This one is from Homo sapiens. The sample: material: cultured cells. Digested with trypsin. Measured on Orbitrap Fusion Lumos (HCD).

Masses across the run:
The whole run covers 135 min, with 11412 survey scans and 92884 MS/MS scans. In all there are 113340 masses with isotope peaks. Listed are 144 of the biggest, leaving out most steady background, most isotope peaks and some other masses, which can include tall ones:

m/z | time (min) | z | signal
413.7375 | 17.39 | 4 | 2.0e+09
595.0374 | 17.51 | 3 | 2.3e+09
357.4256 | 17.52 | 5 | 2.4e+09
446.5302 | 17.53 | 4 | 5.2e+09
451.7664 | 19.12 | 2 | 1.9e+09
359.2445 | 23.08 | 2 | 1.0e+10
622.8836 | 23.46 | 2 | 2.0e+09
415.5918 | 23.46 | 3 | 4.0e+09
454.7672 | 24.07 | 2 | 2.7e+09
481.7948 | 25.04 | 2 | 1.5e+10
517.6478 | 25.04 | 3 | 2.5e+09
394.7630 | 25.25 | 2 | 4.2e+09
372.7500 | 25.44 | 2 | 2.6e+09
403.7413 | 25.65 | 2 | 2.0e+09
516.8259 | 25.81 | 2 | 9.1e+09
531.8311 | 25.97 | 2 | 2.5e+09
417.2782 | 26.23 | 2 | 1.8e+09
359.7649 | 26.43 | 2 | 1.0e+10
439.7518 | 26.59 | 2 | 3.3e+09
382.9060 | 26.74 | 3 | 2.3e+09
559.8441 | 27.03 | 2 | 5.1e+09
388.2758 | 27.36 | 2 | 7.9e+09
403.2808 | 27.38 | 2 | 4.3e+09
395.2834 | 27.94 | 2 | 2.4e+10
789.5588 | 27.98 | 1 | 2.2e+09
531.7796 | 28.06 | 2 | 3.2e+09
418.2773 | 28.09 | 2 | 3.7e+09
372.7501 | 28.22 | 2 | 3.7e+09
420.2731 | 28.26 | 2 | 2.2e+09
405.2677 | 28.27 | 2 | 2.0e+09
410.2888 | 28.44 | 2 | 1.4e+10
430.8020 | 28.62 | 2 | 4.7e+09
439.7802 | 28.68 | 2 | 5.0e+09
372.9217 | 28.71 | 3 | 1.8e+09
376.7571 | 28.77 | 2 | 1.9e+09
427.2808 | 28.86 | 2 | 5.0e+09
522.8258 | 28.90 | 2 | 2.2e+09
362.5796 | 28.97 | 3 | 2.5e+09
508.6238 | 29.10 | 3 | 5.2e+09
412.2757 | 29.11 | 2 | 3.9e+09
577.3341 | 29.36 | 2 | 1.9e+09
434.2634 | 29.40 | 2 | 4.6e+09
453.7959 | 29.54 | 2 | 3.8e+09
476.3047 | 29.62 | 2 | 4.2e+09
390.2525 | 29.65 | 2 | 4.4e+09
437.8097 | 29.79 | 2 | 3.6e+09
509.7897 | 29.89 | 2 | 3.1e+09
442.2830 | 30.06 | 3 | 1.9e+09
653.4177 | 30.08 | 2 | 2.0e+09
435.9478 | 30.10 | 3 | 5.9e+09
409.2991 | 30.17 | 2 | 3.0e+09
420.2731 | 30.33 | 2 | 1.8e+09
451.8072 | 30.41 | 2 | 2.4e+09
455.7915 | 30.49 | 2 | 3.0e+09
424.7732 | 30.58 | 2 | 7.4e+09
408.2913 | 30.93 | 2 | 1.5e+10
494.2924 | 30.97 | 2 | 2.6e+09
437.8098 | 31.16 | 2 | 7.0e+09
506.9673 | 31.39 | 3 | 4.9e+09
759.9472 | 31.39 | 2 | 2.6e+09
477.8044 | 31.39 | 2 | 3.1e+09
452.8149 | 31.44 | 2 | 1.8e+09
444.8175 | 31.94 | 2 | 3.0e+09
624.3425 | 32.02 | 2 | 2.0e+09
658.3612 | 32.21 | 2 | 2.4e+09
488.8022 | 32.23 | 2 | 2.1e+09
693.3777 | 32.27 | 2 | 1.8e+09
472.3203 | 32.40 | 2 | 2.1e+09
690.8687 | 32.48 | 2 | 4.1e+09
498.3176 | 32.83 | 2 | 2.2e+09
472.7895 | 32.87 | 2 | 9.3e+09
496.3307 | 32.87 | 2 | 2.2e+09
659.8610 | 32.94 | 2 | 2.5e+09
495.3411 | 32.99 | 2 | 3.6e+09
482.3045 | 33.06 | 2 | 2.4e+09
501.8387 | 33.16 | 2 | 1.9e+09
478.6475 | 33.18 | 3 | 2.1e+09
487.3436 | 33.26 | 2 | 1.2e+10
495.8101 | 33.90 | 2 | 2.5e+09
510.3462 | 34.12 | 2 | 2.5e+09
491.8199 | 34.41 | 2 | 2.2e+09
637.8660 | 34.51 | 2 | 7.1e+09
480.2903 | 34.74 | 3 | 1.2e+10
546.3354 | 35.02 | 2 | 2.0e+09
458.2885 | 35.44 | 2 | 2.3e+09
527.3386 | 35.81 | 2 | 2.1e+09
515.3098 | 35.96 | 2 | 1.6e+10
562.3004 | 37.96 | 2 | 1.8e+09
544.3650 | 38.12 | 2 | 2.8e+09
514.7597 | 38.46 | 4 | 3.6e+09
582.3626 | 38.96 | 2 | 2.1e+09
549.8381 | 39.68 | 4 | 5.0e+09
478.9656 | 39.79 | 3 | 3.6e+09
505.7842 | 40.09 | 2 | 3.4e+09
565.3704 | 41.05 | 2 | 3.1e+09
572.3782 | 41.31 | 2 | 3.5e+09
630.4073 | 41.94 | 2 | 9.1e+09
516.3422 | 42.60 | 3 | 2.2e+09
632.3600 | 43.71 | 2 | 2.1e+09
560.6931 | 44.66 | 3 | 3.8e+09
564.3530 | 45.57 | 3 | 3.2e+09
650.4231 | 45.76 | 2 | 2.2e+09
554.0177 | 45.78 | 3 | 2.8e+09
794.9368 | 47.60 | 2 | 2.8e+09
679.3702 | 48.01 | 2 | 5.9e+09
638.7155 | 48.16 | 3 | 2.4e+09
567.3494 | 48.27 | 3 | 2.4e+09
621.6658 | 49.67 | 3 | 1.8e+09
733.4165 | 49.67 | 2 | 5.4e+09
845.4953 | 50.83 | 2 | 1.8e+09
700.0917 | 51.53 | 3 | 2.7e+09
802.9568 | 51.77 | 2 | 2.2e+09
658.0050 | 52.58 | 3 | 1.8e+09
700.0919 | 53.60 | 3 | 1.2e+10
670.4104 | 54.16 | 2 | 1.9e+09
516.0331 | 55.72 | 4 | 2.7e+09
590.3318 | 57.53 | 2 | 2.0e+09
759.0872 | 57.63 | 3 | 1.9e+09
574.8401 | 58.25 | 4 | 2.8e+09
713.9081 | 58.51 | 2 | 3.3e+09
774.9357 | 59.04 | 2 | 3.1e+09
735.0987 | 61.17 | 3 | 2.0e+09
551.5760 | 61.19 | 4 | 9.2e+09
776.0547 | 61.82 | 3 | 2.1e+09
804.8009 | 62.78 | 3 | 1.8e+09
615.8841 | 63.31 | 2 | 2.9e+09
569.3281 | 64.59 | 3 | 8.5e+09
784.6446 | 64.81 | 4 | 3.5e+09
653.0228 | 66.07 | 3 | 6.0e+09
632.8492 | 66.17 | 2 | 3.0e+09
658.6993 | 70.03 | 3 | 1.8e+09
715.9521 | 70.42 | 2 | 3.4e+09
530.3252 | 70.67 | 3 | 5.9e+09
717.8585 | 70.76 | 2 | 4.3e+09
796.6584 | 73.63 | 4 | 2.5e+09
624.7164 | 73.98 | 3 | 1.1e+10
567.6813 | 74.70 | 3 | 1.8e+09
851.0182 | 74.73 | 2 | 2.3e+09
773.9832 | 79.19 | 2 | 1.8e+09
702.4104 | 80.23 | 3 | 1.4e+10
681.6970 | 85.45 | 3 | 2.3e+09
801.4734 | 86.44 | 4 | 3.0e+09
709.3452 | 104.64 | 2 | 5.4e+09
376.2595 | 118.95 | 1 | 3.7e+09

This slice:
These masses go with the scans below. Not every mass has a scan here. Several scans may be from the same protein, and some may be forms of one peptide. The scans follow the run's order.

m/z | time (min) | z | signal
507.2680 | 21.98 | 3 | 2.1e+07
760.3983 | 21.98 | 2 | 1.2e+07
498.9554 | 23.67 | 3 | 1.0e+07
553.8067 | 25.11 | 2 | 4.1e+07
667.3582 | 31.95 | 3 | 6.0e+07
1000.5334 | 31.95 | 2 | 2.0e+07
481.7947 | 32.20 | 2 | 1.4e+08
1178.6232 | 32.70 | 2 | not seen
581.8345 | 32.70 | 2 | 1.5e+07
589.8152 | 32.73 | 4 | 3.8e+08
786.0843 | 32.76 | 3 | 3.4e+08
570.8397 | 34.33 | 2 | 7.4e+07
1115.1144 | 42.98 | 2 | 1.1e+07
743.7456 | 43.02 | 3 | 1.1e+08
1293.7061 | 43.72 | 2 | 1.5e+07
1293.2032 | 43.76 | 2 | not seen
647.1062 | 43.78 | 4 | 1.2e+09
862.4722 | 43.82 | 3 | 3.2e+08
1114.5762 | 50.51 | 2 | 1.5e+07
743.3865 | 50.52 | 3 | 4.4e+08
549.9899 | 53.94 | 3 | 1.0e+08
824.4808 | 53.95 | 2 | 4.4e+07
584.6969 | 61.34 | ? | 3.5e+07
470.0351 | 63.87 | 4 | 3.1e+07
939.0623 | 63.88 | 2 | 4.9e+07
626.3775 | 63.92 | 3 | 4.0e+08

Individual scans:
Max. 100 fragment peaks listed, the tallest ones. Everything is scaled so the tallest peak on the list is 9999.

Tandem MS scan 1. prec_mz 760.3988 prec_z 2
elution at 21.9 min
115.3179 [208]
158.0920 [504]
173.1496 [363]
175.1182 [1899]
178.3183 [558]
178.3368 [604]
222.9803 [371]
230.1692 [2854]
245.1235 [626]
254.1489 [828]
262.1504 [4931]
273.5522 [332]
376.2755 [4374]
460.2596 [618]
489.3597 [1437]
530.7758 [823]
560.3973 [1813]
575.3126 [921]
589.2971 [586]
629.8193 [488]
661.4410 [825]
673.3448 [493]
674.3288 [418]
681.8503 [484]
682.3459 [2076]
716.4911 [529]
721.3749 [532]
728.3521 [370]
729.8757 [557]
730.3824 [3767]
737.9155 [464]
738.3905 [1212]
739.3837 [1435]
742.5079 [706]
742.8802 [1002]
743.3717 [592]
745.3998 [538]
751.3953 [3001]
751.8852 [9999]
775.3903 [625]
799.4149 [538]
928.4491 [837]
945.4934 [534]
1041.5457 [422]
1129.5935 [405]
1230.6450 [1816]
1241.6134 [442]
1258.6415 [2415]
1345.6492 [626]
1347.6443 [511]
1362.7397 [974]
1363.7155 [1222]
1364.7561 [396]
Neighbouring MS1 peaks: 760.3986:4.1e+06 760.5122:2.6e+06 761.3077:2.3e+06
Explained peaks: 175.12 = y1+ | 262.15 = y2+ | 575.31 = y5+ | 775.39 = y7+ | 530.78 = y9++ | 460.26 = b2+ | 589.30 = b3+ | 745.40 = b4+ | 1129.59 = b8+ | 1258.64 = b9+ | 629.82 = b9++ | 673.34 = b10++ | 158.09 = y1-NH3+ | 245.12 = y2-NH3+ | 799.41 = b5-NH3+ | 928.45 = b6-NH3+ | 1041.55 = b7-NH3+ | 1241.61 = b9-NH3+ | 1230.65 = a9+ | 751.40 = precursor-H2O++ | 751.89 = precursor-NH3++ | 230.17 = intact tag
Leading candidate: [+229.1629]-TEERAELAESR
Match confidence: 0.99
Other candidates: n/a

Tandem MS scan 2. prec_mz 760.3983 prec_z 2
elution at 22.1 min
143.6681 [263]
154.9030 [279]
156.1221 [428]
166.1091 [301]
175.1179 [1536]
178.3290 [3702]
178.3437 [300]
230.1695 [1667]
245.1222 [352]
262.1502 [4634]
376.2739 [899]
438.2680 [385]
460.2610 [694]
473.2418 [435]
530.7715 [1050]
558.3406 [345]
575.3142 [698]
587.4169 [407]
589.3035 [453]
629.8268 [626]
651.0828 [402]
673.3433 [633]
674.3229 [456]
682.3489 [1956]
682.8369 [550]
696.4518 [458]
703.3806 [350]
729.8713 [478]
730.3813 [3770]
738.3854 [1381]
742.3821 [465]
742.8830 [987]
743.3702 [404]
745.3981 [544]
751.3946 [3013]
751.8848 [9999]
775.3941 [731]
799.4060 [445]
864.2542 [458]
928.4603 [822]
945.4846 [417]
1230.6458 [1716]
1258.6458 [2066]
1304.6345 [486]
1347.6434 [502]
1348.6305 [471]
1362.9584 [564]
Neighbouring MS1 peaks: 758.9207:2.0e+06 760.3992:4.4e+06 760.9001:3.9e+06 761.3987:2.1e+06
Same precursor as scan 1 and at about the same time. Shared peaks include that scan's b9+, b9++, b10++, y1+, y2+, y5+, y7+ and y9++.
Explained peaks: 175.12 = y1+ | 262.15 = y2+ | 575.31 = y5+ | 775.39 = y7+ | 530.77 = y9++ | 460.26 = b2+ | 589.30 = b3+ | 745.40 = b4+ | 945.48 = b6+ | 473.24 = b6++ | 1258.65 = b9+ | 629.83 = b9++ | 673.34 = b10++ | 245.12 = y2-NH3+ | 799.41 = b5-NH3+ | 928.46 = b6-NH3+ | 1230.65 = a9+ | 751.39 = precursor-H2O++ | 751.88 = precursor-NH3++ | 230.17 = intact tag
Leading candidate: [+229.1629]-TEERAELAESR
Match confidence: 0.99
Other candidates: n/a

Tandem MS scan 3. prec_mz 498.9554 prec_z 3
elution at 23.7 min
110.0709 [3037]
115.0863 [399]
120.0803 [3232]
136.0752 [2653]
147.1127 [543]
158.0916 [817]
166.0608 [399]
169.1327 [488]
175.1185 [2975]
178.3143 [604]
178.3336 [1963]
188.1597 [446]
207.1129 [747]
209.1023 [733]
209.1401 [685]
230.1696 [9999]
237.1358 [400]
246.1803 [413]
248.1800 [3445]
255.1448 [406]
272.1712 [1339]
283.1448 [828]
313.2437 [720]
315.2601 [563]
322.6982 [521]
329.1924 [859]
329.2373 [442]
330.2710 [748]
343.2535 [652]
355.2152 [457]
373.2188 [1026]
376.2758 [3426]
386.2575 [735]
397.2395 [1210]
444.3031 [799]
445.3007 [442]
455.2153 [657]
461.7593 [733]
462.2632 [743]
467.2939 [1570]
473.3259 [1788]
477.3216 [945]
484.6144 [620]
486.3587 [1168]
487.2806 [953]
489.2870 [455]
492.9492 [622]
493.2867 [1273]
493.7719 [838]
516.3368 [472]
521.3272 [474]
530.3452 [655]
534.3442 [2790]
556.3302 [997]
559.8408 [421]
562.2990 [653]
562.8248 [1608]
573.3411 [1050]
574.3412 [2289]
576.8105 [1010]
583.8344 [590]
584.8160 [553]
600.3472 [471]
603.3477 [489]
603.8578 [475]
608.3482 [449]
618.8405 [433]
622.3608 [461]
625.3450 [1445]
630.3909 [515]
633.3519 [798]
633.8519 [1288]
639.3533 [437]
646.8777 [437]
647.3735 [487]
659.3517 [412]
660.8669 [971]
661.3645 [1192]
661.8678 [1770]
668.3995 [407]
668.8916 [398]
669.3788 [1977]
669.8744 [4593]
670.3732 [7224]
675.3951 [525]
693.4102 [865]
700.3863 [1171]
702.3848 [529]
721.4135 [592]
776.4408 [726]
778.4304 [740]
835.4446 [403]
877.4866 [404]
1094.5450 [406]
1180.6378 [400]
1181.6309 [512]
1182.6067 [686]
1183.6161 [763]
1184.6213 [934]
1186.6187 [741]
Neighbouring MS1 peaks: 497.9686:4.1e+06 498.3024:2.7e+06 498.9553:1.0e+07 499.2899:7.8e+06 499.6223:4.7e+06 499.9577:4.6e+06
Explained peaks: 175.12 = y1+ | 397.24 = y5++ | 461.76 = y6++ | 576.81 = y8++ | 343.25 = b1+ | 444.30 = b2+ | 573.34 = b3+ | 702.38 = b4+ | 660.87 = b8++ | 158.09 = y1-NH3+ | 776.44 = y5-NH3+ | 608.35 = b7-H2O++ | 315.26 = a1+ | 492.95 = precursor-H2O+++ | 493.29 = precursor-NH3+++ | 230.17 = intact tag | 462.26 = y6++ 13C | 661.36 = b8++ 13C | 661.87 = b8++ 13C2
Leading candidate: [+229.1629]-ITEESK[+229.1629]SSR
Match confidence: 0.50
Other candidates: n/a

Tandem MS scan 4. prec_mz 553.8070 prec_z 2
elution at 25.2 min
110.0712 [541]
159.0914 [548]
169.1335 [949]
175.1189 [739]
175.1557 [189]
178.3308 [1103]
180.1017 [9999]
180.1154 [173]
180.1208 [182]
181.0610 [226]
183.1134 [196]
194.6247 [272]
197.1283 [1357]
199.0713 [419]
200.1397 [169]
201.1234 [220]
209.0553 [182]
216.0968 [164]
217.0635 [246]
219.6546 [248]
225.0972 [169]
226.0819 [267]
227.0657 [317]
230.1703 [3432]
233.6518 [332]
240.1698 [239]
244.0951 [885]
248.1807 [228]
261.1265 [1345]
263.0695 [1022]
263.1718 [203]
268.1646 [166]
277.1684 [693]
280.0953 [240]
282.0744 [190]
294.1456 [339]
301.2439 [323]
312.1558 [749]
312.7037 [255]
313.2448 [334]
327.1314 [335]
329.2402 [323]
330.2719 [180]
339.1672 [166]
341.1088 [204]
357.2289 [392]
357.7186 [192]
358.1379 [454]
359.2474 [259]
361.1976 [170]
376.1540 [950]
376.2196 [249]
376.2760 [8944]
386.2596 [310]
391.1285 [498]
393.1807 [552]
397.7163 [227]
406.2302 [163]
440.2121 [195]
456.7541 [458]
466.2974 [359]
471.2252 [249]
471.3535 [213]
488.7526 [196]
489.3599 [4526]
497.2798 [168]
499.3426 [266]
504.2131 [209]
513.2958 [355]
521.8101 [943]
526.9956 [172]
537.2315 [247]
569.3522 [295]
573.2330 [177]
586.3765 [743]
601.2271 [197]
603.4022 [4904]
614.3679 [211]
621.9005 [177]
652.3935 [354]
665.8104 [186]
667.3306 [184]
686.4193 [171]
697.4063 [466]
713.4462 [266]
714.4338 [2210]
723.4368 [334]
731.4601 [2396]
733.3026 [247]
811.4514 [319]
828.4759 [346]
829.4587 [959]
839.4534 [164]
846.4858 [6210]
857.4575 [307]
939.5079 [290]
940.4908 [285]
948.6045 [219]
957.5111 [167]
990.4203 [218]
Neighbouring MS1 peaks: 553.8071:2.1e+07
Explained peaks: 376.28 = y1+ | 489.36 = y2+ | 603.40 = y3+ | 731.46 = y4+ | 846.49 = y5+ | 261.13 = b2+ | 376.15 = b3+ | 504.21 = b4+ | 359.25 = y1-NH3+ | 586.38 = y3-NH3+ | 713.45 = y4-H2O+ | 714.43 = y4-NH3+ | 357.72 = y4-NH3++ | 828.48 = y5-H2O+ | 829.46 = y5-NH3+ | 488.75 = y6-NH3++ | 197.13 = b2-CH4SO+ | 312.16 = b3-CH4SO+ | 440.21 = b4-CH4SO+ | 601.23 = b5-NH3+ | 521.81 = precursor-CH4SO++ | 216.10 = internal DQ-CO | 244.10 = internal DQ | 263.07 = internal M[+15.9949]D | 358.14 = internal DQN | 391.13 = internal M[+15.9949]DQ | 230.17 = intact tag
Leading candidate: LM[+15.9949]DQNLK[+229.1629]
Match confidence: 0.99
Other candidates: n/a

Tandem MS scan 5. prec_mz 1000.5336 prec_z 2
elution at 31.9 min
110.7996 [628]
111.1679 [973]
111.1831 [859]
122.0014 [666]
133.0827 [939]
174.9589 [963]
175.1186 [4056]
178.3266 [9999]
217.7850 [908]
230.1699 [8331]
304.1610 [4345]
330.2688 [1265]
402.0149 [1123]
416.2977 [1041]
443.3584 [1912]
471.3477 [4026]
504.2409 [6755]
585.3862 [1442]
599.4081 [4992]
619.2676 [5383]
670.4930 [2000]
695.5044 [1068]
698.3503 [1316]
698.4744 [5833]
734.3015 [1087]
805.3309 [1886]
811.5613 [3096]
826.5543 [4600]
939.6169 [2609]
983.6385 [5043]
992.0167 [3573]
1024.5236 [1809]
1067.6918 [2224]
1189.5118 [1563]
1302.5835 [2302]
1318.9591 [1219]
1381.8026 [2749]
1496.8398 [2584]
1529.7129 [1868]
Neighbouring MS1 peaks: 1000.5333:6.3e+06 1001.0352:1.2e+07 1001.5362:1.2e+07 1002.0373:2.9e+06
Explained peaks: 175.12 = y1+ | 304.16 = y2+ | 504.24 = y4+ | 619.27 = y5+ | 734.30 = y6+ | 805.33 = y7+ | 1189.51 = y10+ | 1302.58 = y11+ | 1529.71 = y13+ | 471.35 = b2+ | 599.41 = b3+ | 698.47 = b4+ | 811.56 = b5+ | 939.62 = b6+ | 1381.80 = b10+ | 1496.84 = b11+ | 330.27 = a1+ | 443.36 = a2+ | 992.02 = precursor-NH3++ | 230.17 = intact tag
Leading candidate: K[+229.1629]IQVLQQQADDAEER
Match confidence: 0.90
Other candidates: [+229.1629]-KIQVLQQQADDAEER, 0.05
Too few site-determining ions to place the modification firmly.

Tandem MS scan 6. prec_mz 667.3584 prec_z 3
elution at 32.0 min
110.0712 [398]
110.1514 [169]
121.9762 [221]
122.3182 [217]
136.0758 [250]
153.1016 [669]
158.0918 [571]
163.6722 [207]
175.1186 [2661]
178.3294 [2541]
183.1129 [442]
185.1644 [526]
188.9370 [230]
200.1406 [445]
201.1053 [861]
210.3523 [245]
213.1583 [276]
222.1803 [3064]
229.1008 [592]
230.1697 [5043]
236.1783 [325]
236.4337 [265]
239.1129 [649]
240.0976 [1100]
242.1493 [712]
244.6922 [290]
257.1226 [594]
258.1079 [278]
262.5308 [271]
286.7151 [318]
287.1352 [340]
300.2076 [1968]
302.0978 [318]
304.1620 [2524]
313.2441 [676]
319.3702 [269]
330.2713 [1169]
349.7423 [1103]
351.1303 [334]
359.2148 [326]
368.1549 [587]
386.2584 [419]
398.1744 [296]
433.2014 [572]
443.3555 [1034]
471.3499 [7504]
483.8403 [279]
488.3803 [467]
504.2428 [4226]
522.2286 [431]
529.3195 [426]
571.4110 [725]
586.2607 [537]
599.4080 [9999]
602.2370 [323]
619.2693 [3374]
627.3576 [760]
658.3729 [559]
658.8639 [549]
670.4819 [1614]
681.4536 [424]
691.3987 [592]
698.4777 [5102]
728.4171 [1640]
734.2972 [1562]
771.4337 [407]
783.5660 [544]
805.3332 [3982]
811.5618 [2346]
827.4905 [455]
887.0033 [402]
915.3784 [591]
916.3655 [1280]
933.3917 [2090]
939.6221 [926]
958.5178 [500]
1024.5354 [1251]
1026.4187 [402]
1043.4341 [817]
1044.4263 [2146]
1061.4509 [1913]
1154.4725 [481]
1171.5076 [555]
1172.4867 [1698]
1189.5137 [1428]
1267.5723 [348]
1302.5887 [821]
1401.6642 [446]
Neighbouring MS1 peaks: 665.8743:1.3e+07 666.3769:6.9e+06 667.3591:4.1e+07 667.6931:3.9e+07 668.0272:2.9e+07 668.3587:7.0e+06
The same neutral mass as scan 5, at another charge and at about the same time. Shared peaks include that scan's y1+, y2+, y4+, y5+, y6+, y7+, y10+ and y11+.
Explained peaks: 175.12 = y1+ | 304.16 = y2+ | 433.20 = y3+ | 504.24 = y4+ | 619.27 = y5+ | 734.30 = y6+ | 805.33 = y7+ | 933.39 = y8+ | 1061.45 = y9+ | 1189.51 = y10+ | 1302.59 = y11+ | 1401.66 = y12+ | 471.35 = b2+ | 236.18 = b2++ | 599.41 = b3+ | 300.21 = b3++ | 698.48 = b4+ | 349.74 = b4++ | 811.56 = b5+ | 939.62 = b6+ | 691.40 = b10++ | 158.09 = y1-NH3+ | 287.14 = y2-NH3+ | 602.24 = y5-NH3+ | 915.38 = y8-H2O+ | 916.37 = y8-NH3+ | 1043.43 = y9-H2O+ | 1044.43 = y9-NH3+ | 522.23 = y9-H2O++ | 1171.51 = y10-H2O+ | 1172.49 = y10-NH3+ | 681.45 = b4-NH3+ | 330.27 = a1+ | 443.36 = a2+ | 571.41 = a3+ | 670.48 = a4+ | 783.57 = a5+ | 185.16 = internal VL-CO | 213.16 = internal VL | 242.15 = internal IQ | 257.12 = internal QQ | 302.10 = internal ADD | 230.17 = intact tag
Leading candidate: K[+229.1629]IQVLQQQADDAEER
Match confidence: 0.85
Other candidates: [+229.1629]-KIQVLQQQADDAEER, 0.10
Too few site-determining ions to place the modification firmly.

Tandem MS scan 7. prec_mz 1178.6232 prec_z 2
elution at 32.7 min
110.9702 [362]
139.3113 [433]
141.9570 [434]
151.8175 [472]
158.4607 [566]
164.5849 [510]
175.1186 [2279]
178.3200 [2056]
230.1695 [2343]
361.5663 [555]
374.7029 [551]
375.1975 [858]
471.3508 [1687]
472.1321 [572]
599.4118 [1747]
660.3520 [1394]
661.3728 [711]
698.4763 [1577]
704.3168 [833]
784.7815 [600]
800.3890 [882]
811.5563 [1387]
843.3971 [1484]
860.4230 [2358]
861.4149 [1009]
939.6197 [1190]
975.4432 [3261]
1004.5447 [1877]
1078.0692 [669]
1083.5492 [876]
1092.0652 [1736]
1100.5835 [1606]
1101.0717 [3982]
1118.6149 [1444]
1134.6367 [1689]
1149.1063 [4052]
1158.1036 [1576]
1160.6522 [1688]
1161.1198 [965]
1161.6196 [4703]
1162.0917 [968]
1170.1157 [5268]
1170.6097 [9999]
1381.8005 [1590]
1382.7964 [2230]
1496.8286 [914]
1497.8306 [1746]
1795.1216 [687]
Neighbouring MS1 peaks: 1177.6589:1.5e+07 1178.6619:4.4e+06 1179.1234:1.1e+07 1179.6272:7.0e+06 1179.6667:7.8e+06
Against scan 6, this peptide measures about 356.18 Da heavier. The peaks in common include scan 6's b2+, b3+, b4+, b5+, b6+ and y1+. Moved by the same mass: that scan's y2+ to 660.35 (y5+ here), y4+ to 860.42 (y7+ here), y5+ to 975.44 (y8+ here).
Explained peaks: 175.12 = y1+ | 375.20 = y3+ | 660.35 = y5+ | 860.42 = y7+ | 975.44 = y8+ | 471.35 = b2+ | 599.41 = b3+ | 698.48 = b4+ | 811.56 = b5+ | 939.62 = b6+ | 1381.80 = b10+ | 1496.83 = b11+ | 843.40 = y7-NH3+ | 1170.12 = precursor-NH3++ | 230.17 = intact tag | 1170.61 = precursor-NH3++ 13C | 1382.80 = b10+ 13C
Leading candidate: K[+229.1629]IQVLQQQADDAEERAER
Match confidence: 0.95
Other candidates: n/a

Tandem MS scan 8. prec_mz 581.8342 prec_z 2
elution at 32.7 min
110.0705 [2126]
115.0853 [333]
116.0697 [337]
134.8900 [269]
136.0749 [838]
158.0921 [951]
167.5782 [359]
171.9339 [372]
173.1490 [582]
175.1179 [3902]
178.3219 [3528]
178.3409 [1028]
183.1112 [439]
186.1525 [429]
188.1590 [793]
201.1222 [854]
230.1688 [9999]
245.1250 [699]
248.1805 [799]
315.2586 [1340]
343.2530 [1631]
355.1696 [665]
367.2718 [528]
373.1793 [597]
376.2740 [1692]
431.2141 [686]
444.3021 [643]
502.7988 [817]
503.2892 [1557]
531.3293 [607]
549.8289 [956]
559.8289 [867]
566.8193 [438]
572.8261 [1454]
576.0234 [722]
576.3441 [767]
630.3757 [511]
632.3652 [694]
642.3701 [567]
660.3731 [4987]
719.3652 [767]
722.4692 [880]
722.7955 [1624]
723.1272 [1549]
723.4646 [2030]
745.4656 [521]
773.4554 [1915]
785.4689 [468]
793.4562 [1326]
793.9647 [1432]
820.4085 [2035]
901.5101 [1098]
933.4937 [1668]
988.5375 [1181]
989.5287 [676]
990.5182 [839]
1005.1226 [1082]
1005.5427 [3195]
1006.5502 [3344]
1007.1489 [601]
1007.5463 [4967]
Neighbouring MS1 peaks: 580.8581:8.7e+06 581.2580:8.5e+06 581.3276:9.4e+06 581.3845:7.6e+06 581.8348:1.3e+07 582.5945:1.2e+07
Explained peaks: 175.12 = y1+ | 503.29 = y4+ | 719.37 = y6+ | 820.41 = y7+ | 343.25 = b1+ | 444.30 = b2+ | 531.33 = b3+ | 660.37 = b4+ | 773.46 = b5+ | 901.51 = b6+ | 988.54 = b7+ | 158.09 = y1-NH3+ | 245.13 = y2-NH3+ | 373.18 = y3-NH3+ | 642.37 = b4-H2O+ | 315.26 = a1+ | 745.47 = a5+ | 572.83 = precursor-H2O++ | 431.21 = internal TSEI | 230.17 = intact tag
Leading candidate: [+229.1629]-LTSEIQSR
Match confidence: 0.99
Other candidates: n/a

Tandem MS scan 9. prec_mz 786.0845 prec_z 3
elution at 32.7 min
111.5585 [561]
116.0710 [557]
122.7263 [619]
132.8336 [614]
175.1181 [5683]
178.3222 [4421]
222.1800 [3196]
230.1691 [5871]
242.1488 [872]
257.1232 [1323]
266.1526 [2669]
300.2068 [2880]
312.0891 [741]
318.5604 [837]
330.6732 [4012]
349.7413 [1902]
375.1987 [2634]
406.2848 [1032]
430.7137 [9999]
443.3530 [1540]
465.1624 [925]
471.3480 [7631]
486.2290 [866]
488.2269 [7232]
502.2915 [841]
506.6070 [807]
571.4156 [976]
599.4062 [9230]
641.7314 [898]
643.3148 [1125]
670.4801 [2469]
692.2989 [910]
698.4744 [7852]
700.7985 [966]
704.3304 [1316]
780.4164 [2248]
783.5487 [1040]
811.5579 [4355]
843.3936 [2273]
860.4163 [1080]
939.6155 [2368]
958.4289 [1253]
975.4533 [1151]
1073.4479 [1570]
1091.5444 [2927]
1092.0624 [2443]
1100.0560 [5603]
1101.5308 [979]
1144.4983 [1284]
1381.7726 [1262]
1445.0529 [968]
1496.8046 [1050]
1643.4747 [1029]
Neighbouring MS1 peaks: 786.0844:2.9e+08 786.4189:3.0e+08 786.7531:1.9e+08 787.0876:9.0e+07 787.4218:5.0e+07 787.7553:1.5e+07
Same neutral mass as scan 7, at another charge and at about the same time. A modification may sit on another residue here, which would move the fragments between the two sites. The peaks in common include scan 7's b3+, b4+, b5+, b6+, y1+, y3+, y7+ and y8+.
Explained peaks: 175.12 = y1+ | 375.20 = y3+ | 266.15 = y4++ | 330.67 = y5++ | 860.42 = y7+ | 430.71 = y7++ | 975.45 = y8+ | 488.23 = y8++ | 471.35 = b2+ | 599.41 = b3+ | 300.21 = b3++ | 698.47 = b4+ | 349.74 = b4++ | 811.56 = b5+ | 406.28 = b5++ | 939.62 = b6+ | 643.31 = y5-NH3+ | 843.39 = y7-NH3+ | 958.43 = y8-NH3+ | 1073.45 = y9-NH3+ | 700.80 = y12-NH3++ | 443.35 = a2+ | 571.42 = a3+ | 670.48 = a4+ | 242.15 = internal IQ | 257.12 = internal QQ | 486.23 = internal AEER | 230.17 = intact tag
Leading candidate: [+229.1629]-KIQVLQQQADDAEERAER
Match confidence: 0.70
Other candidates: K[+229.1629]IQVLQQQADDAEERAER, 0.25
Too few site-determining ions to place the modification firmly.

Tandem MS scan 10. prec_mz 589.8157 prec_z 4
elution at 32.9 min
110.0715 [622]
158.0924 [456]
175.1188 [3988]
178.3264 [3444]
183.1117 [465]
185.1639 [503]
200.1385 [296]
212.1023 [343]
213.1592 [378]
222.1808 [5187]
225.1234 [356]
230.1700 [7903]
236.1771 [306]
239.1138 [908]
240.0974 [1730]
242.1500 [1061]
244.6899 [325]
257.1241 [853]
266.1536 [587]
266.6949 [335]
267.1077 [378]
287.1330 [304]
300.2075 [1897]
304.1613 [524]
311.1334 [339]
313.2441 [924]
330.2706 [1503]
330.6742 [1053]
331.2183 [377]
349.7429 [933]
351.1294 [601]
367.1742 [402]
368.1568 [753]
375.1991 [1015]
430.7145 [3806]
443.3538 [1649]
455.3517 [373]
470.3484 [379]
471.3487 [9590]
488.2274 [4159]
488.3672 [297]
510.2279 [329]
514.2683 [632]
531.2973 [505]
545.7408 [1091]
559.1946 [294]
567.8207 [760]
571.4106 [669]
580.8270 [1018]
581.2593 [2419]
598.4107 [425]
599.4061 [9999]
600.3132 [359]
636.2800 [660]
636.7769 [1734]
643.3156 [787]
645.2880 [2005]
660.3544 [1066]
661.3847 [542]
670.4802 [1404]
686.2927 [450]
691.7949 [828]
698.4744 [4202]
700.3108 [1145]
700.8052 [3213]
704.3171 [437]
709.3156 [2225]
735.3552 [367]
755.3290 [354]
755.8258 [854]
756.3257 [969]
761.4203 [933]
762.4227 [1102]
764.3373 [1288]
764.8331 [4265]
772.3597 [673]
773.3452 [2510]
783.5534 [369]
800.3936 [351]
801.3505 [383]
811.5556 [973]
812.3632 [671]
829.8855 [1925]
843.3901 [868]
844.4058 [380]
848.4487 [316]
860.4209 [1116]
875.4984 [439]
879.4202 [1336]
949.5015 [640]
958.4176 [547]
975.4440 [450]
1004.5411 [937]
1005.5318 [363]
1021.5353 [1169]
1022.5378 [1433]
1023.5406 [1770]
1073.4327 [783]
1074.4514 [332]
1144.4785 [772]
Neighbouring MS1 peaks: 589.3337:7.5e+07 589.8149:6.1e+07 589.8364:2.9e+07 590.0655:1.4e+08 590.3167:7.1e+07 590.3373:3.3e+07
Same neutral mass as scan 7, in a different charge state and at about the same time. Recurring here: that scan's b2+, b3+, b4+, b5+, y1+, y3+, y7+ and y8+.
Explained peaks: 175.12 = y1+ | 304.16 = y2+ | 375.20 = y3+ | 531.30 = y4+ | 266.15 = y4++ | 330.67 = y5++ | 860.42 = y7+ | 430.71 = y7++ | 975.44 = y8+ | 488.23 = y8++ | 545.74 = y9++ | 581.26 = y10++ | 645.29 = y11++ | 709.32 = y12++ | 773.35 = y13++ | 829.89 = y14++ | 879.42 = y15++ | 471.35 = b2+ | 236.18 = b2++ | 599.41 = b3+ | 300.21 = b3++ | 698.47 = b4+ | 349.74 = b4++ | 811.56 = b5+ | 158.09 = y1-NH3+ | 287.13 = y2-NH3+ | 514.27 = y4-NH3+ | 643.32 = y5-NH3+ | 772.36 = y6-NH3+ | 843.39 = y7-NH3+ | 958.42 = y8-NH3+ | 1144.48 = y10-NH3+ | 636.28 = y11-H2O++ | 636.78 = y11-NH3++ | 700.31 = y12-H2O++ | 700.81 = y12-NH3++ | 764.34 = y13-H2O++ | 764.83 = y13-NH3++ | 330.27 = a1+ | 443.35 = a2+ | 571.41 = a3+ | 670.48 = a4+ | 185.16 = internal VL-CO | 213.16 = internal VL | 242.15 = internal IQ | 257.12 = internal QQ | 230.17 = intact tag
Leading candidate: K[+229.1629]IQVLQQQADDAEERAER
Match confidence: 0.98
Other candidates: n/a

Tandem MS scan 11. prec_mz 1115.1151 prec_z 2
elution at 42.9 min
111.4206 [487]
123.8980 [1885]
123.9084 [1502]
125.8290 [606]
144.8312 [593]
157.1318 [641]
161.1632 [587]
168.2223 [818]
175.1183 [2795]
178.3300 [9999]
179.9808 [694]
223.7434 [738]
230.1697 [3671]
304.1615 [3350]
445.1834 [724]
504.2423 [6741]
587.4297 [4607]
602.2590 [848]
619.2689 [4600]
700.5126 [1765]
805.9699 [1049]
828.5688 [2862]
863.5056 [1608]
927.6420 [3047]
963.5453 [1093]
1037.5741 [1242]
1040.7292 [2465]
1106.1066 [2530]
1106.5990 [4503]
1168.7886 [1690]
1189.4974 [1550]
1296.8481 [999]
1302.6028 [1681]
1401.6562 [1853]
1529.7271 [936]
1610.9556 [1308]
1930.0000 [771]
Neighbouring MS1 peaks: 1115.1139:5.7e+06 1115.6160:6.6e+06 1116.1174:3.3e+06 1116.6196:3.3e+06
Compared with scan 6, the neutral mass is about 229.16 Da heavier. Recurring here: that scan's y1+, y2+, y4+, y5+, y10+, y11+ and y12+. Moved by the same mass: scan 6's b2+ to 700.51, b3+ to 828.57, b4+ to 927.64, b5+ to 1040.73, b6+ to 1168.79.
Explained peaks: 175.12 = y1+ | 304.16 = y2+ | 504.24 = y4+ | 619.27 = y5+ | 1189.50 = y10+ | 1302.60 = y11+ | 1401.66 = y12+ | 1529.73 = y13+ | 587.43 = b1+ | 700.51 = b2+ | 828.57 = b3+ | 927.64 = b4+ | 1040.73 = b5+ | 1168.79 = b6+ | 1296.85 = b7+ | 1610.96 = b10+ | 805.97 = b10++ | 863.51 = b11++ | 963.55 = b13++ | 1106.11 = precursor-H2O++ | 1106.60 = precursor-NH3++ | 230.17 = intact tag
Leading candidate: [+229.1629]-K[+229.1629]IQVLQQQADDAEER
Match confidence: 0.99
Other candidates: n/a

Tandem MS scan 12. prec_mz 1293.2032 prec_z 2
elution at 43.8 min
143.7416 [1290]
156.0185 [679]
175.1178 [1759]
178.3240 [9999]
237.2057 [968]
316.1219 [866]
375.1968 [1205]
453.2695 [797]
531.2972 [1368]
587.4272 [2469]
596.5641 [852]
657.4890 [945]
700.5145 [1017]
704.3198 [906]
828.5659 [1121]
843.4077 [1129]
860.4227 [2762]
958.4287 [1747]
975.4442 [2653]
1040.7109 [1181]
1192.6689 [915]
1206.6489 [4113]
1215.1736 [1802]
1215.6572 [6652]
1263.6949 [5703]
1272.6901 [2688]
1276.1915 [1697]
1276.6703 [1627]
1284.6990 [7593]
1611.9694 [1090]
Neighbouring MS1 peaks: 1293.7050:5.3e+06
Relative to scan 10, the neutral mass is about 229.16 Da heavier. Recurring here: scan 10's y1+, y3+, y4+, y7+ and y8+. Shifted by that mass: scan 10's b2+ to 700.51, b3+ to 828.57, b5+ to 1040.71.
Explained peaks: 175.12 = y1+ | 375.20 = y3+ | 531.30 = y4+ | 860.42 = y7+ | 975.44 = y8+ | 587.43 = b1+ | 700.51 = b2+ | 828.57 = b3+ | 1040.71 = b5+
Leading candidate: [+229.1629]-K[+229.1629]IQVLQQQADDAEERAER
Match confidence: 0.99
Other candidates: n/a

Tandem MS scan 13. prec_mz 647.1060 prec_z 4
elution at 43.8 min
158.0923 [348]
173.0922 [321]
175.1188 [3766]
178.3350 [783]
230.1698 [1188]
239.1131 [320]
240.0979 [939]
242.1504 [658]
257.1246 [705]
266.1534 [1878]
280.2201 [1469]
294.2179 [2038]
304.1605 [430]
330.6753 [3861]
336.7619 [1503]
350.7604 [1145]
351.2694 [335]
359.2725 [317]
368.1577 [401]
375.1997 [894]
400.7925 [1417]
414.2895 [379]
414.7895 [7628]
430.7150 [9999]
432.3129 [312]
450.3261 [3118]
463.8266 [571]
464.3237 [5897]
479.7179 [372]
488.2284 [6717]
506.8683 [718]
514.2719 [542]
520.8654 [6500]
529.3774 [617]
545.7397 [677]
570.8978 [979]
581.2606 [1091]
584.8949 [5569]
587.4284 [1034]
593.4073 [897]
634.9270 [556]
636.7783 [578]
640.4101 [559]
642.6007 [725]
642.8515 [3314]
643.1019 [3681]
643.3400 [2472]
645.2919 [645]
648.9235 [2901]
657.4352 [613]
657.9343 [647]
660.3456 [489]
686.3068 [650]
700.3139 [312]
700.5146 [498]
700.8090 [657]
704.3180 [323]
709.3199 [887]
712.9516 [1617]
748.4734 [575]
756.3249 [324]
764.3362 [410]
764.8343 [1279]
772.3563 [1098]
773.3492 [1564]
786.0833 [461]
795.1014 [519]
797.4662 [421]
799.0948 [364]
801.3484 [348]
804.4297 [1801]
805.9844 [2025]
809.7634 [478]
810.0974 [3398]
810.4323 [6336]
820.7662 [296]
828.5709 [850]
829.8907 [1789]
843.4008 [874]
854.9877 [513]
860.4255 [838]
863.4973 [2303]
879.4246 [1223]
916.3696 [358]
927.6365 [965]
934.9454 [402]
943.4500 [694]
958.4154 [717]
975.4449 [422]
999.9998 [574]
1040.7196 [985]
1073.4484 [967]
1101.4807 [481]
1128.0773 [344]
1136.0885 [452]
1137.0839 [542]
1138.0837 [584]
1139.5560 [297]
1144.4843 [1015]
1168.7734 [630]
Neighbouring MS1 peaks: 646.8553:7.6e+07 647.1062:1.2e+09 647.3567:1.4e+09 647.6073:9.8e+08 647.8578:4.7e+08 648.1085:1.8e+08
Same neutral mass as scan 12, in a different charge state and at about the same time. Recurring here: that scan's b1+, b2+, b3+, b5+, y1+, y3+, y7+ and y8+.
Explained peaks: 175.12 = y1+ | 304.16 = y2+ | 375.20 = y3+ | 266.15 = y4++ | 660.35 = y5+ | 330.68 = y5++ | 860.43 = y7+ | 430.72 = y7++ | 975.44 = y8+ | 488.23 = y8++ | 545.74 = y9++ | 581.26 = y10++ | 645.29 = y11++ | 709.32 = y12++ | 773.35 = y13++ | 829.89 = y14++ | 879.42 = y15++ | 943.45 = y16++ | 1000.00 = y17++ | 587.43 = b1+ | 294.22 = b1++ | 700.51 = b2+ | 350.76 = b2++ | 828.57 = b3+ | 414.79 = b3++ | 927.64 = b4+ | 464.32 = b4++ | 1040.72 = b5+ | 520.87 = b5++ | 1168.77 = b6+ | 584.89 = b6++ | 648.92 = b7++ | 712.95 = b8++ | 748.47 = b9++ | 805.98 = b10++ | 863.50 = b11++ | 804.43 = b17+++ | 158.09 = y1-NH3+ | 514.27 = y4-NH3+ | 772.36 = y6-NH3+ | 843.40 = y7-NH3+ | 958.42 = y8-NH3+ | 479.72 = y8-NH3++ | 1073.45 = y9-NH3+ | 1144.48 = y10-NH3+ | 636.78 = y11-NH3++ | 700.31 = y12-H2O++ | 700.81 = y12-NH3++ | 764.34 = y13-H2O++ | 764.83 = y13-NH3++ | 934.95 = y16-NH3++ | 640.41 = b7-NH3++ | 797.47 = b10-NH3++ | 854.99 = b11-NH3++ | 642.60 = precursor-H2O++++ | 642.85 = precursor-NH3++++ | 242.15 = internal IQ | 257.12 = internal QQ | 230.17 = intact tag | 643.10 = precursor-NH3++++ 13C
Leading candidate: [+229.1629]-K[+229.1629]IQVLQQQADDAEERAER
Match confidence: 0.99
Other candidates: n/a

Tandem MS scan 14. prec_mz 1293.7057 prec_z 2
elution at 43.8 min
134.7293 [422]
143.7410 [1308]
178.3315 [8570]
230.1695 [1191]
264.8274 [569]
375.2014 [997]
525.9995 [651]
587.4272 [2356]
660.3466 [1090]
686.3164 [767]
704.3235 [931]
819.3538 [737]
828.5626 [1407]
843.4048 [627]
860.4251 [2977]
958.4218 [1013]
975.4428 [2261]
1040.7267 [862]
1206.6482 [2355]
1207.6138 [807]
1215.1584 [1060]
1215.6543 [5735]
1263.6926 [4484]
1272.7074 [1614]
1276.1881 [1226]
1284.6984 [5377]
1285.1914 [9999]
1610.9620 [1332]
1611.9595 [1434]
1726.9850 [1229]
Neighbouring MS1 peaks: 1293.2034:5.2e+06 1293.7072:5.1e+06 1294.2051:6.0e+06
Explained peaks: 375.20 = y3+ | 660.35 = y5+ | 860.43 = y7+ | 975.44 = y8+ | 587.43 = b1+ | 828.56 = b3+ | 1040.73 = b5+ | 1610.96 = b10+ | 843.40 = y7-NH3+ | 958.42 = y8-NH3+ | 1284.70 = precursor-NH3++ | 230.17 = intact tag | 1285.19 = precursor-NH3++ 13C | 1611.96 = b10+ 13C
Leading candidate: [+229.1629]-K[+229.1629]IQVLQQQADDAEERAER via the M+1 peak
Match confidence: 0.80
Other candidates: n/a

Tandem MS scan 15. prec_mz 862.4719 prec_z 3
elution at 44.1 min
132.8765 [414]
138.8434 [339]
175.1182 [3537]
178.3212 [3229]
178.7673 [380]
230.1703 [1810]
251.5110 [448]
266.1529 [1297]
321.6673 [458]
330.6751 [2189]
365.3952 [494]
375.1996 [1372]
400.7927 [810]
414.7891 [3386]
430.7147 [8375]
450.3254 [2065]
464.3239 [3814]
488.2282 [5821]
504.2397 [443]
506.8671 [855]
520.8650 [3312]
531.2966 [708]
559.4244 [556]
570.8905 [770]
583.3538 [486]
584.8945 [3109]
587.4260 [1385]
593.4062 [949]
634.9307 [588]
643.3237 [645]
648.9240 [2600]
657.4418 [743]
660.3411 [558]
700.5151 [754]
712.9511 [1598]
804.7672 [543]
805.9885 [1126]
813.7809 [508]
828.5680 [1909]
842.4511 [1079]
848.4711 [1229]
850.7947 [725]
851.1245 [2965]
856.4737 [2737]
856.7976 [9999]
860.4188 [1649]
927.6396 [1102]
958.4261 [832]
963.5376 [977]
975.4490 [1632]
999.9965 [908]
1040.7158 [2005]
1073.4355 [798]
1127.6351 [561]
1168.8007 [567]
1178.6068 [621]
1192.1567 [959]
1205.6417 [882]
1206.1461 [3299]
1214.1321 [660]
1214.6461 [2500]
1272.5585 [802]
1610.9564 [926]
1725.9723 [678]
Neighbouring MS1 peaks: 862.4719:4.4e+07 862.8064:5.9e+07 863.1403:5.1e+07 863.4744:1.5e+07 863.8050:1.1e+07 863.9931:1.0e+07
Same neutral mass as scan 13, at another charge and at about the same time. Recurring here: scan 13's y4++, y5+, y5++, y7+, y7++, y8+, y8++ and y17++.
Explained peaks: 175.12 = y1+ | 375.20 = y3+ | 531.30 = y4+ | 266.15 = y4++ | 660.34 = y5+ | 330.68 = y5++ | 860.42 = y7+ | 430.71 = y7++ | 975.45 = y8+ | 488.23 = y8++ | 1000.00 = y17++ | 587.43 = b1+ | 700.52 = b2+ | 828.57 = b3+ | 414.79 = b3++ | 927.64 = b4+ | 464.32 = b4++ | 1040.72 = b5+ | 520.87 = b5++ | 584.89 = b6++ | 648.92 = b7++ | 712.95 = b8++ | 1610.96 = b10+ | 805.99 = b10++ | 1725.97 = b11+ | 963.54 = b13++ | 1206.15 = b17++ | 643.32 = y5-NH3+ | 321.67 = y5-H2O++ | 958.43 = y8-NH3+ | 1073.44 = y9-NH3+ | 1272.56 = y11-NH3+ | 559.42 = a1+ | 856.47 = precursor-H2O+++ | 856.80 = precursor-NH3+++ | 230.17 = intact tag
Leading candidate: [+229.1629]-K[+229.1629]IQVLQQQADDAEERAER
Match confidence: 0.99
Other candidates: n/a

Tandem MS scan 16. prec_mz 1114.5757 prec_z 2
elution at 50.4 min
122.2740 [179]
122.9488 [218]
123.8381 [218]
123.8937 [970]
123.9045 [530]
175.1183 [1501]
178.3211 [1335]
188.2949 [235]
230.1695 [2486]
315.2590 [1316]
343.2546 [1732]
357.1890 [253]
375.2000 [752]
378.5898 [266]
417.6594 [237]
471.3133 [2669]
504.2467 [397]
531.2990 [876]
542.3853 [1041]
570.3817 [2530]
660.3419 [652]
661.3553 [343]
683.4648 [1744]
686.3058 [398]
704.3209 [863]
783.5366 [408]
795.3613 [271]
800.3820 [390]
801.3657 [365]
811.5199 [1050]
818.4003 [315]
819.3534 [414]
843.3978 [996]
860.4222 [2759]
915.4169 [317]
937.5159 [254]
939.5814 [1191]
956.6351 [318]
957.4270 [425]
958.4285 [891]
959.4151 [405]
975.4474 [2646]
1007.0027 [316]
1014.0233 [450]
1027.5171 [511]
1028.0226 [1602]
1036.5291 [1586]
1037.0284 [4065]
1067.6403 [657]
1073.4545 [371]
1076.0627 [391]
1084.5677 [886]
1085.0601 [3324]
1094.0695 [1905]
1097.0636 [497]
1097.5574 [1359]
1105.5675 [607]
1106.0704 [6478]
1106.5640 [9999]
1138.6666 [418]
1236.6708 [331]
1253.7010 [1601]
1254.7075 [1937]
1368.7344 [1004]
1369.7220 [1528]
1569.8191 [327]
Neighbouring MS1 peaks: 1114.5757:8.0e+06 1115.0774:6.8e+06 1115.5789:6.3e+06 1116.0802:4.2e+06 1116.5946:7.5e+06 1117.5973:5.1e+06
Relative to scan 7, the neutral mass is about 128.09 Da lighter. Recurring here: that scan's y1+, y3+, y5+, y7+ and y8+. Moved by the same mass: scan 7's b2+ to 343.25 (b1+ here), b3+ to 471.31 (b2+ here), b4+ to 570.38 (b3+ here), b5+ to 683.46 (b4+ here), b6+ to 811.52 (b5+ here).
Explained peaks: 175.12 = y1+ | 375.20 = y3+ | 531.30 = y4+ | 660.34 = y5+ | 860.42 = y7+ | 975.45 = y8+ | 343.25 = b1+ | 471.31 = b2+ | 570.38 = b3+ | 683.46 = b4+ | 811.52 = b5+ | 939.58 = b6+ | 1067.64 = b7+ | 1138.67 = b8+ | 1253.70 = b9+ | 1368.73 = b10+ | 1027.52 = b16++ | 357.19 = y3-H2O+ | 843.40 = y7-NH3+ | 957.43 = y8-H2O+ | 958.43 = y8-NH3+ | 1073.45 = y9-NH3+ | 1236.67 = b9-NH3+ | 315.26 = a1+ | 542.39 = a3+ | 1105.57 = precursor-H2O++ | 1106.07 = precursor-NH3++ | 230.17 = intact tag | 1106.56 = precursor-NH3++ 13C | 1254.71 = b9+ 13C
Leading candidate: [+229.1629]-IQVLQQQADDAEERAER
Match confidence: 0.99
Other candidates: n/a

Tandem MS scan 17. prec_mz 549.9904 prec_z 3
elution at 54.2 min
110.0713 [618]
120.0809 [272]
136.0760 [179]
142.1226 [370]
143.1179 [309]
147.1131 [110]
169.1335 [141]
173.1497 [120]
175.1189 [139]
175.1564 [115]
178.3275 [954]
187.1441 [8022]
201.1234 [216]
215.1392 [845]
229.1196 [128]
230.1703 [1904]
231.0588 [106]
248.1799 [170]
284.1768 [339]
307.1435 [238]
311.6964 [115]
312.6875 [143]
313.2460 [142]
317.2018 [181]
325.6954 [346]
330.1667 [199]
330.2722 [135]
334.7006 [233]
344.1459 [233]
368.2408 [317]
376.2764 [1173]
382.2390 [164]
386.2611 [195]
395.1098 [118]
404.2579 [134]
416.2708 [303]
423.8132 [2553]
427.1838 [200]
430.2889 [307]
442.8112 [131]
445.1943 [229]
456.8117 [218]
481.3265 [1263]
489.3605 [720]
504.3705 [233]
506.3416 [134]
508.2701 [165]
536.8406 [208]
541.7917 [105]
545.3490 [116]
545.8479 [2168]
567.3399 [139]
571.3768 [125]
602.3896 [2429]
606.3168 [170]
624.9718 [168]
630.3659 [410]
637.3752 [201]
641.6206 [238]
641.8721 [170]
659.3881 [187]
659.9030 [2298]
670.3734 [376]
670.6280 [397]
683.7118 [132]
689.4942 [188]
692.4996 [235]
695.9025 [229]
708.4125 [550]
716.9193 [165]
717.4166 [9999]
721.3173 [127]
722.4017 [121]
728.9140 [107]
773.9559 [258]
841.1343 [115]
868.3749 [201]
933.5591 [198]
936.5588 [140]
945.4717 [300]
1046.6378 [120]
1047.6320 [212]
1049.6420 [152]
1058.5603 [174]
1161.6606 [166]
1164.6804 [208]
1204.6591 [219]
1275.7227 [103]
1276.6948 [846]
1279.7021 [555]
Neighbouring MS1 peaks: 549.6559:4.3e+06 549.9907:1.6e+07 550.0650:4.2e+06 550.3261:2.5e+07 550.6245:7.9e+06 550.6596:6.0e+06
Explained peaks: 376.28 = y1+ | 489.36 = y2+ | 423.81 = y3++ | 481.33 = y4++ | 545.85 = y5++ | 602.39 = y6++ | 659.90 = y7++ | 717.42 = y8++ | 773.96 = y9++ | 215.14 = b2+ | 330.17 = b3+ | 445.19 = b4+ | 536.84 = y5-H2O++ | 708.41 = y8-H2O++ | 427.18 = b4-H2O+ | 187.14 = a2+ | 201.12 = internal ID-CO | 229.12 = internal ID | 344.15 = internal IDD | 230.17 = intact tag
Leading candidate: TIDDLEDK[+229.1629]LK[+229.1629]
Match confidence: 0.99
Other candidates: n/a

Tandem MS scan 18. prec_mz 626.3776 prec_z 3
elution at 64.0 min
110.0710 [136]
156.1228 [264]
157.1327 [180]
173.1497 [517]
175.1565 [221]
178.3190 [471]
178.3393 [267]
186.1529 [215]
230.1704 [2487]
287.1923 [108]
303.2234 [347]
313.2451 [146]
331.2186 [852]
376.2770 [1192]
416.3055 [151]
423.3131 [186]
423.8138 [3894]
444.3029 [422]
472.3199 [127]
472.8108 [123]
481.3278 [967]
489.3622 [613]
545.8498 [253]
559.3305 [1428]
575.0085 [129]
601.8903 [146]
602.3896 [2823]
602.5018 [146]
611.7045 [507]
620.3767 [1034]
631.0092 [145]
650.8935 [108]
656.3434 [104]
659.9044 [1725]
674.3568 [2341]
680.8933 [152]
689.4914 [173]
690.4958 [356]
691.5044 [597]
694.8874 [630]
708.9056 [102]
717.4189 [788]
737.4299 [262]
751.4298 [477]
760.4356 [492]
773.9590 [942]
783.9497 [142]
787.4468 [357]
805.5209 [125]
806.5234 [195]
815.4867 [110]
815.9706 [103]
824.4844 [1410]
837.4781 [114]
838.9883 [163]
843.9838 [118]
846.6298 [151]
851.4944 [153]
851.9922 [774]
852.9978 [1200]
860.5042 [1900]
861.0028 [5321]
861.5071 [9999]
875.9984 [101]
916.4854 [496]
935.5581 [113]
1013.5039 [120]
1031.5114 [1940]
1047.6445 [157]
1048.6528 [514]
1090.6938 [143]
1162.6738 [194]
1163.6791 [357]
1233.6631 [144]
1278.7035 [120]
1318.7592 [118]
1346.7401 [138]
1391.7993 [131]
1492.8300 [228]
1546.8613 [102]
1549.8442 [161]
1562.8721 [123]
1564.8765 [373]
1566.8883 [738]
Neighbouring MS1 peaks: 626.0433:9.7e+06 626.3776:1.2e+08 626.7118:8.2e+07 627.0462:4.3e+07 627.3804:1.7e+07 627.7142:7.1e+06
Compared with scan 17, the neutral mass is about 229.16 Da heavier. Shared peaks include that scan's y2+, y3++, y4++, y5++, y6++, y7++, y8++ and y9++. Shifted by that mass: scan 17's b2+ to 444.30, b3+ to 559.33, b4+ to 674.36.
Explained peaks: 376.28 = y1+ | 489.36 = y2+ | 423.81 = y3++ | 481.33 = y4++ | 1090.69 = y5+ | 545.85 = y5++ | 602.39 = y6++ | 659.90 = y7++ | 717.42 = y8++ | 773.96 = y9++ | 331.22 = b1+ | 444.30 = b2+ | 559.33 = b3+ | 674.36 = b4+ | 787.45 = b5+ | 916.49 = b6+ | 1031.51 = b7+ | 694.89 = b8++ | 751.43 = b9++ | 472.32 = y4-H2O++ | 472.81 = y4-NH3++ | 650.89 = y7-H2O++ | 708.91 = y8-NH3++ | 656.34 = b4-H2O+ | 1013.50 = b7-H2O+ | 303.22 = a1+ | 416.31 = a2+ | 620.38 = precursor-H2O+++ | 230.17 = intact tag
Leading candidate: [+229.1629]-TIDDLEDK[+229.1629]LK[+229.1629]
Match confidence: 0.99
Other candidates: n/a

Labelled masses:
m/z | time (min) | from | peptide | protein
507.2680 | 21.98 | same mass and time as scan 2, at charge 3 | [+229.1629]-TEERAELAESR | TPM3 (or a close relative)
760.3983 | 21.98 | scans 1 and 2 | [+229.1629]-TEERAELAESR | TPM3 (or a close relative)
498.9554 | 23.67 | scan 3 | [+229.1629]-ITEESK[+229.1629]SSR (only a guess) | NAA25, if the peptide is right
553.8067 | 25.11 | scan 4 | LM[+15.9949]DQNLK[+229.1629] | TPM3 (or a close relative)
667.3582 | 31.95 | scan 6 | K[+229.1629]IQVLQQQADDAEER (site uncertain) | TPM3 (or a close relative)
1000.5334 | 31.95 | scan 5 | K[+229.1629]IQVLQQQADDAEER (site uncertain) | TPM3 (or a close relative)
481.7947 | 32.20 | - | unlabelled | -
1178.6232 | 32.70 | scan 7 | K[+229.1629]IQVLQQQADDAEERAER | TPM3 (or a close relative)
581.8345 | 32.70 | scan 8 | [+229.1629]-LTSEIQSR | NAA25
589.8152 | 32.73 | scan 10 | K[+229.1629]IQVLQQQADDAEERAER | TPM3 (or a close relative)
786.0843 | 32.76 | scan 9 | [+229.1629]-KIQVLQQQADDAEERAER (site uncertain) | TPM3 (or a close relative)
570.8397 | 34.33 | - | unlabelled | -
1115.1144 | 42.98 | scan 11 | [+229.1629]-K[+229.1629]IQVLQQQADDAEER | TPM3 (or a close relative)
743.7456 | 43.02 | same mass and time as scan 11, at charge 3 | [+229.1629]-K[+229.1629]IQVLQQQADDAEER | TPM3 (or a close relative)
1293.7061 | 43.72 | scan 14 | [+229.1629]-K[+229.1629]IQVLQQQADDAEERAER via the M+1 peak (uncertain) | TPM3 (or a close relative), if the peptide is right
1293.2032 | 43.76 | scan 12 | [+229.1629]-K[+229.1629]IQVLQQQADDAEERAER | TPM3 (or a close relative)
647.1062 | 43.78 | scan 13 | [+229.1629]-K[+229.1629]IQVLQQQADDAEERAER | TPM3 (or a close relative)
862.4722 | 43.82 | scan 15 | [+229.1629]-K[+229.1629]IQVLQQQADDAEERAER | TPM3 (or a close relative)
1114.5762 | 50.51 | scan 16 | [+229.1629]-IQVLQQQADDAEERAER | TPM3 (or a close relative)
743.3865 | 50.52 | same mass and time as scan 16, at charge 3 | [+229.1629]-IQVLQQQADDAEERAER | TPM3 (or a close relative)
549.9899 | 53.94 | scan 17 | TIDDLEDK[+229.1629]LK[+229.1629] | TPM3
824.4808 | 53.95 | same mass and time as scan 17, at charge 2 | TIDDLEDK[+229.1629]LK[+229.1629] | TPM3
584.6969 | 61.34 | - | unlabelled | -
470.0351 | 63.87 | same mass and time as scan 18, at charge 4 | [+229.1629]-TIDDLEDK[+229.1629]LK[+229.1629] | TPM3
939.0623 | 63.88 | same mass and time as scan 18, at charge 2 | [+229.1629]-TIDDLEDK[+229.1629]LK[+229.1629] | TPM3
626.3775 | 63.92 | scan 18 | [+229.1629]-TIDDLEDK[+229.1629]LK[+229.1629] | TPM3

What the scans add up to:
- Scans 1, 2, 4, 5, 6, 7, 9, 10, 11, 12, 13, 15, 16, 17 and 18: 6 peptides of Isoform 2 of Tropomyosin alpha-3 chain (TPM3, P06753-2). These scans cover residues 13-30, 143-153, 163-169 and 216-225 of its 248 residues. 5 of the peptides could also come from a close relative. Scan 14 may belong here too.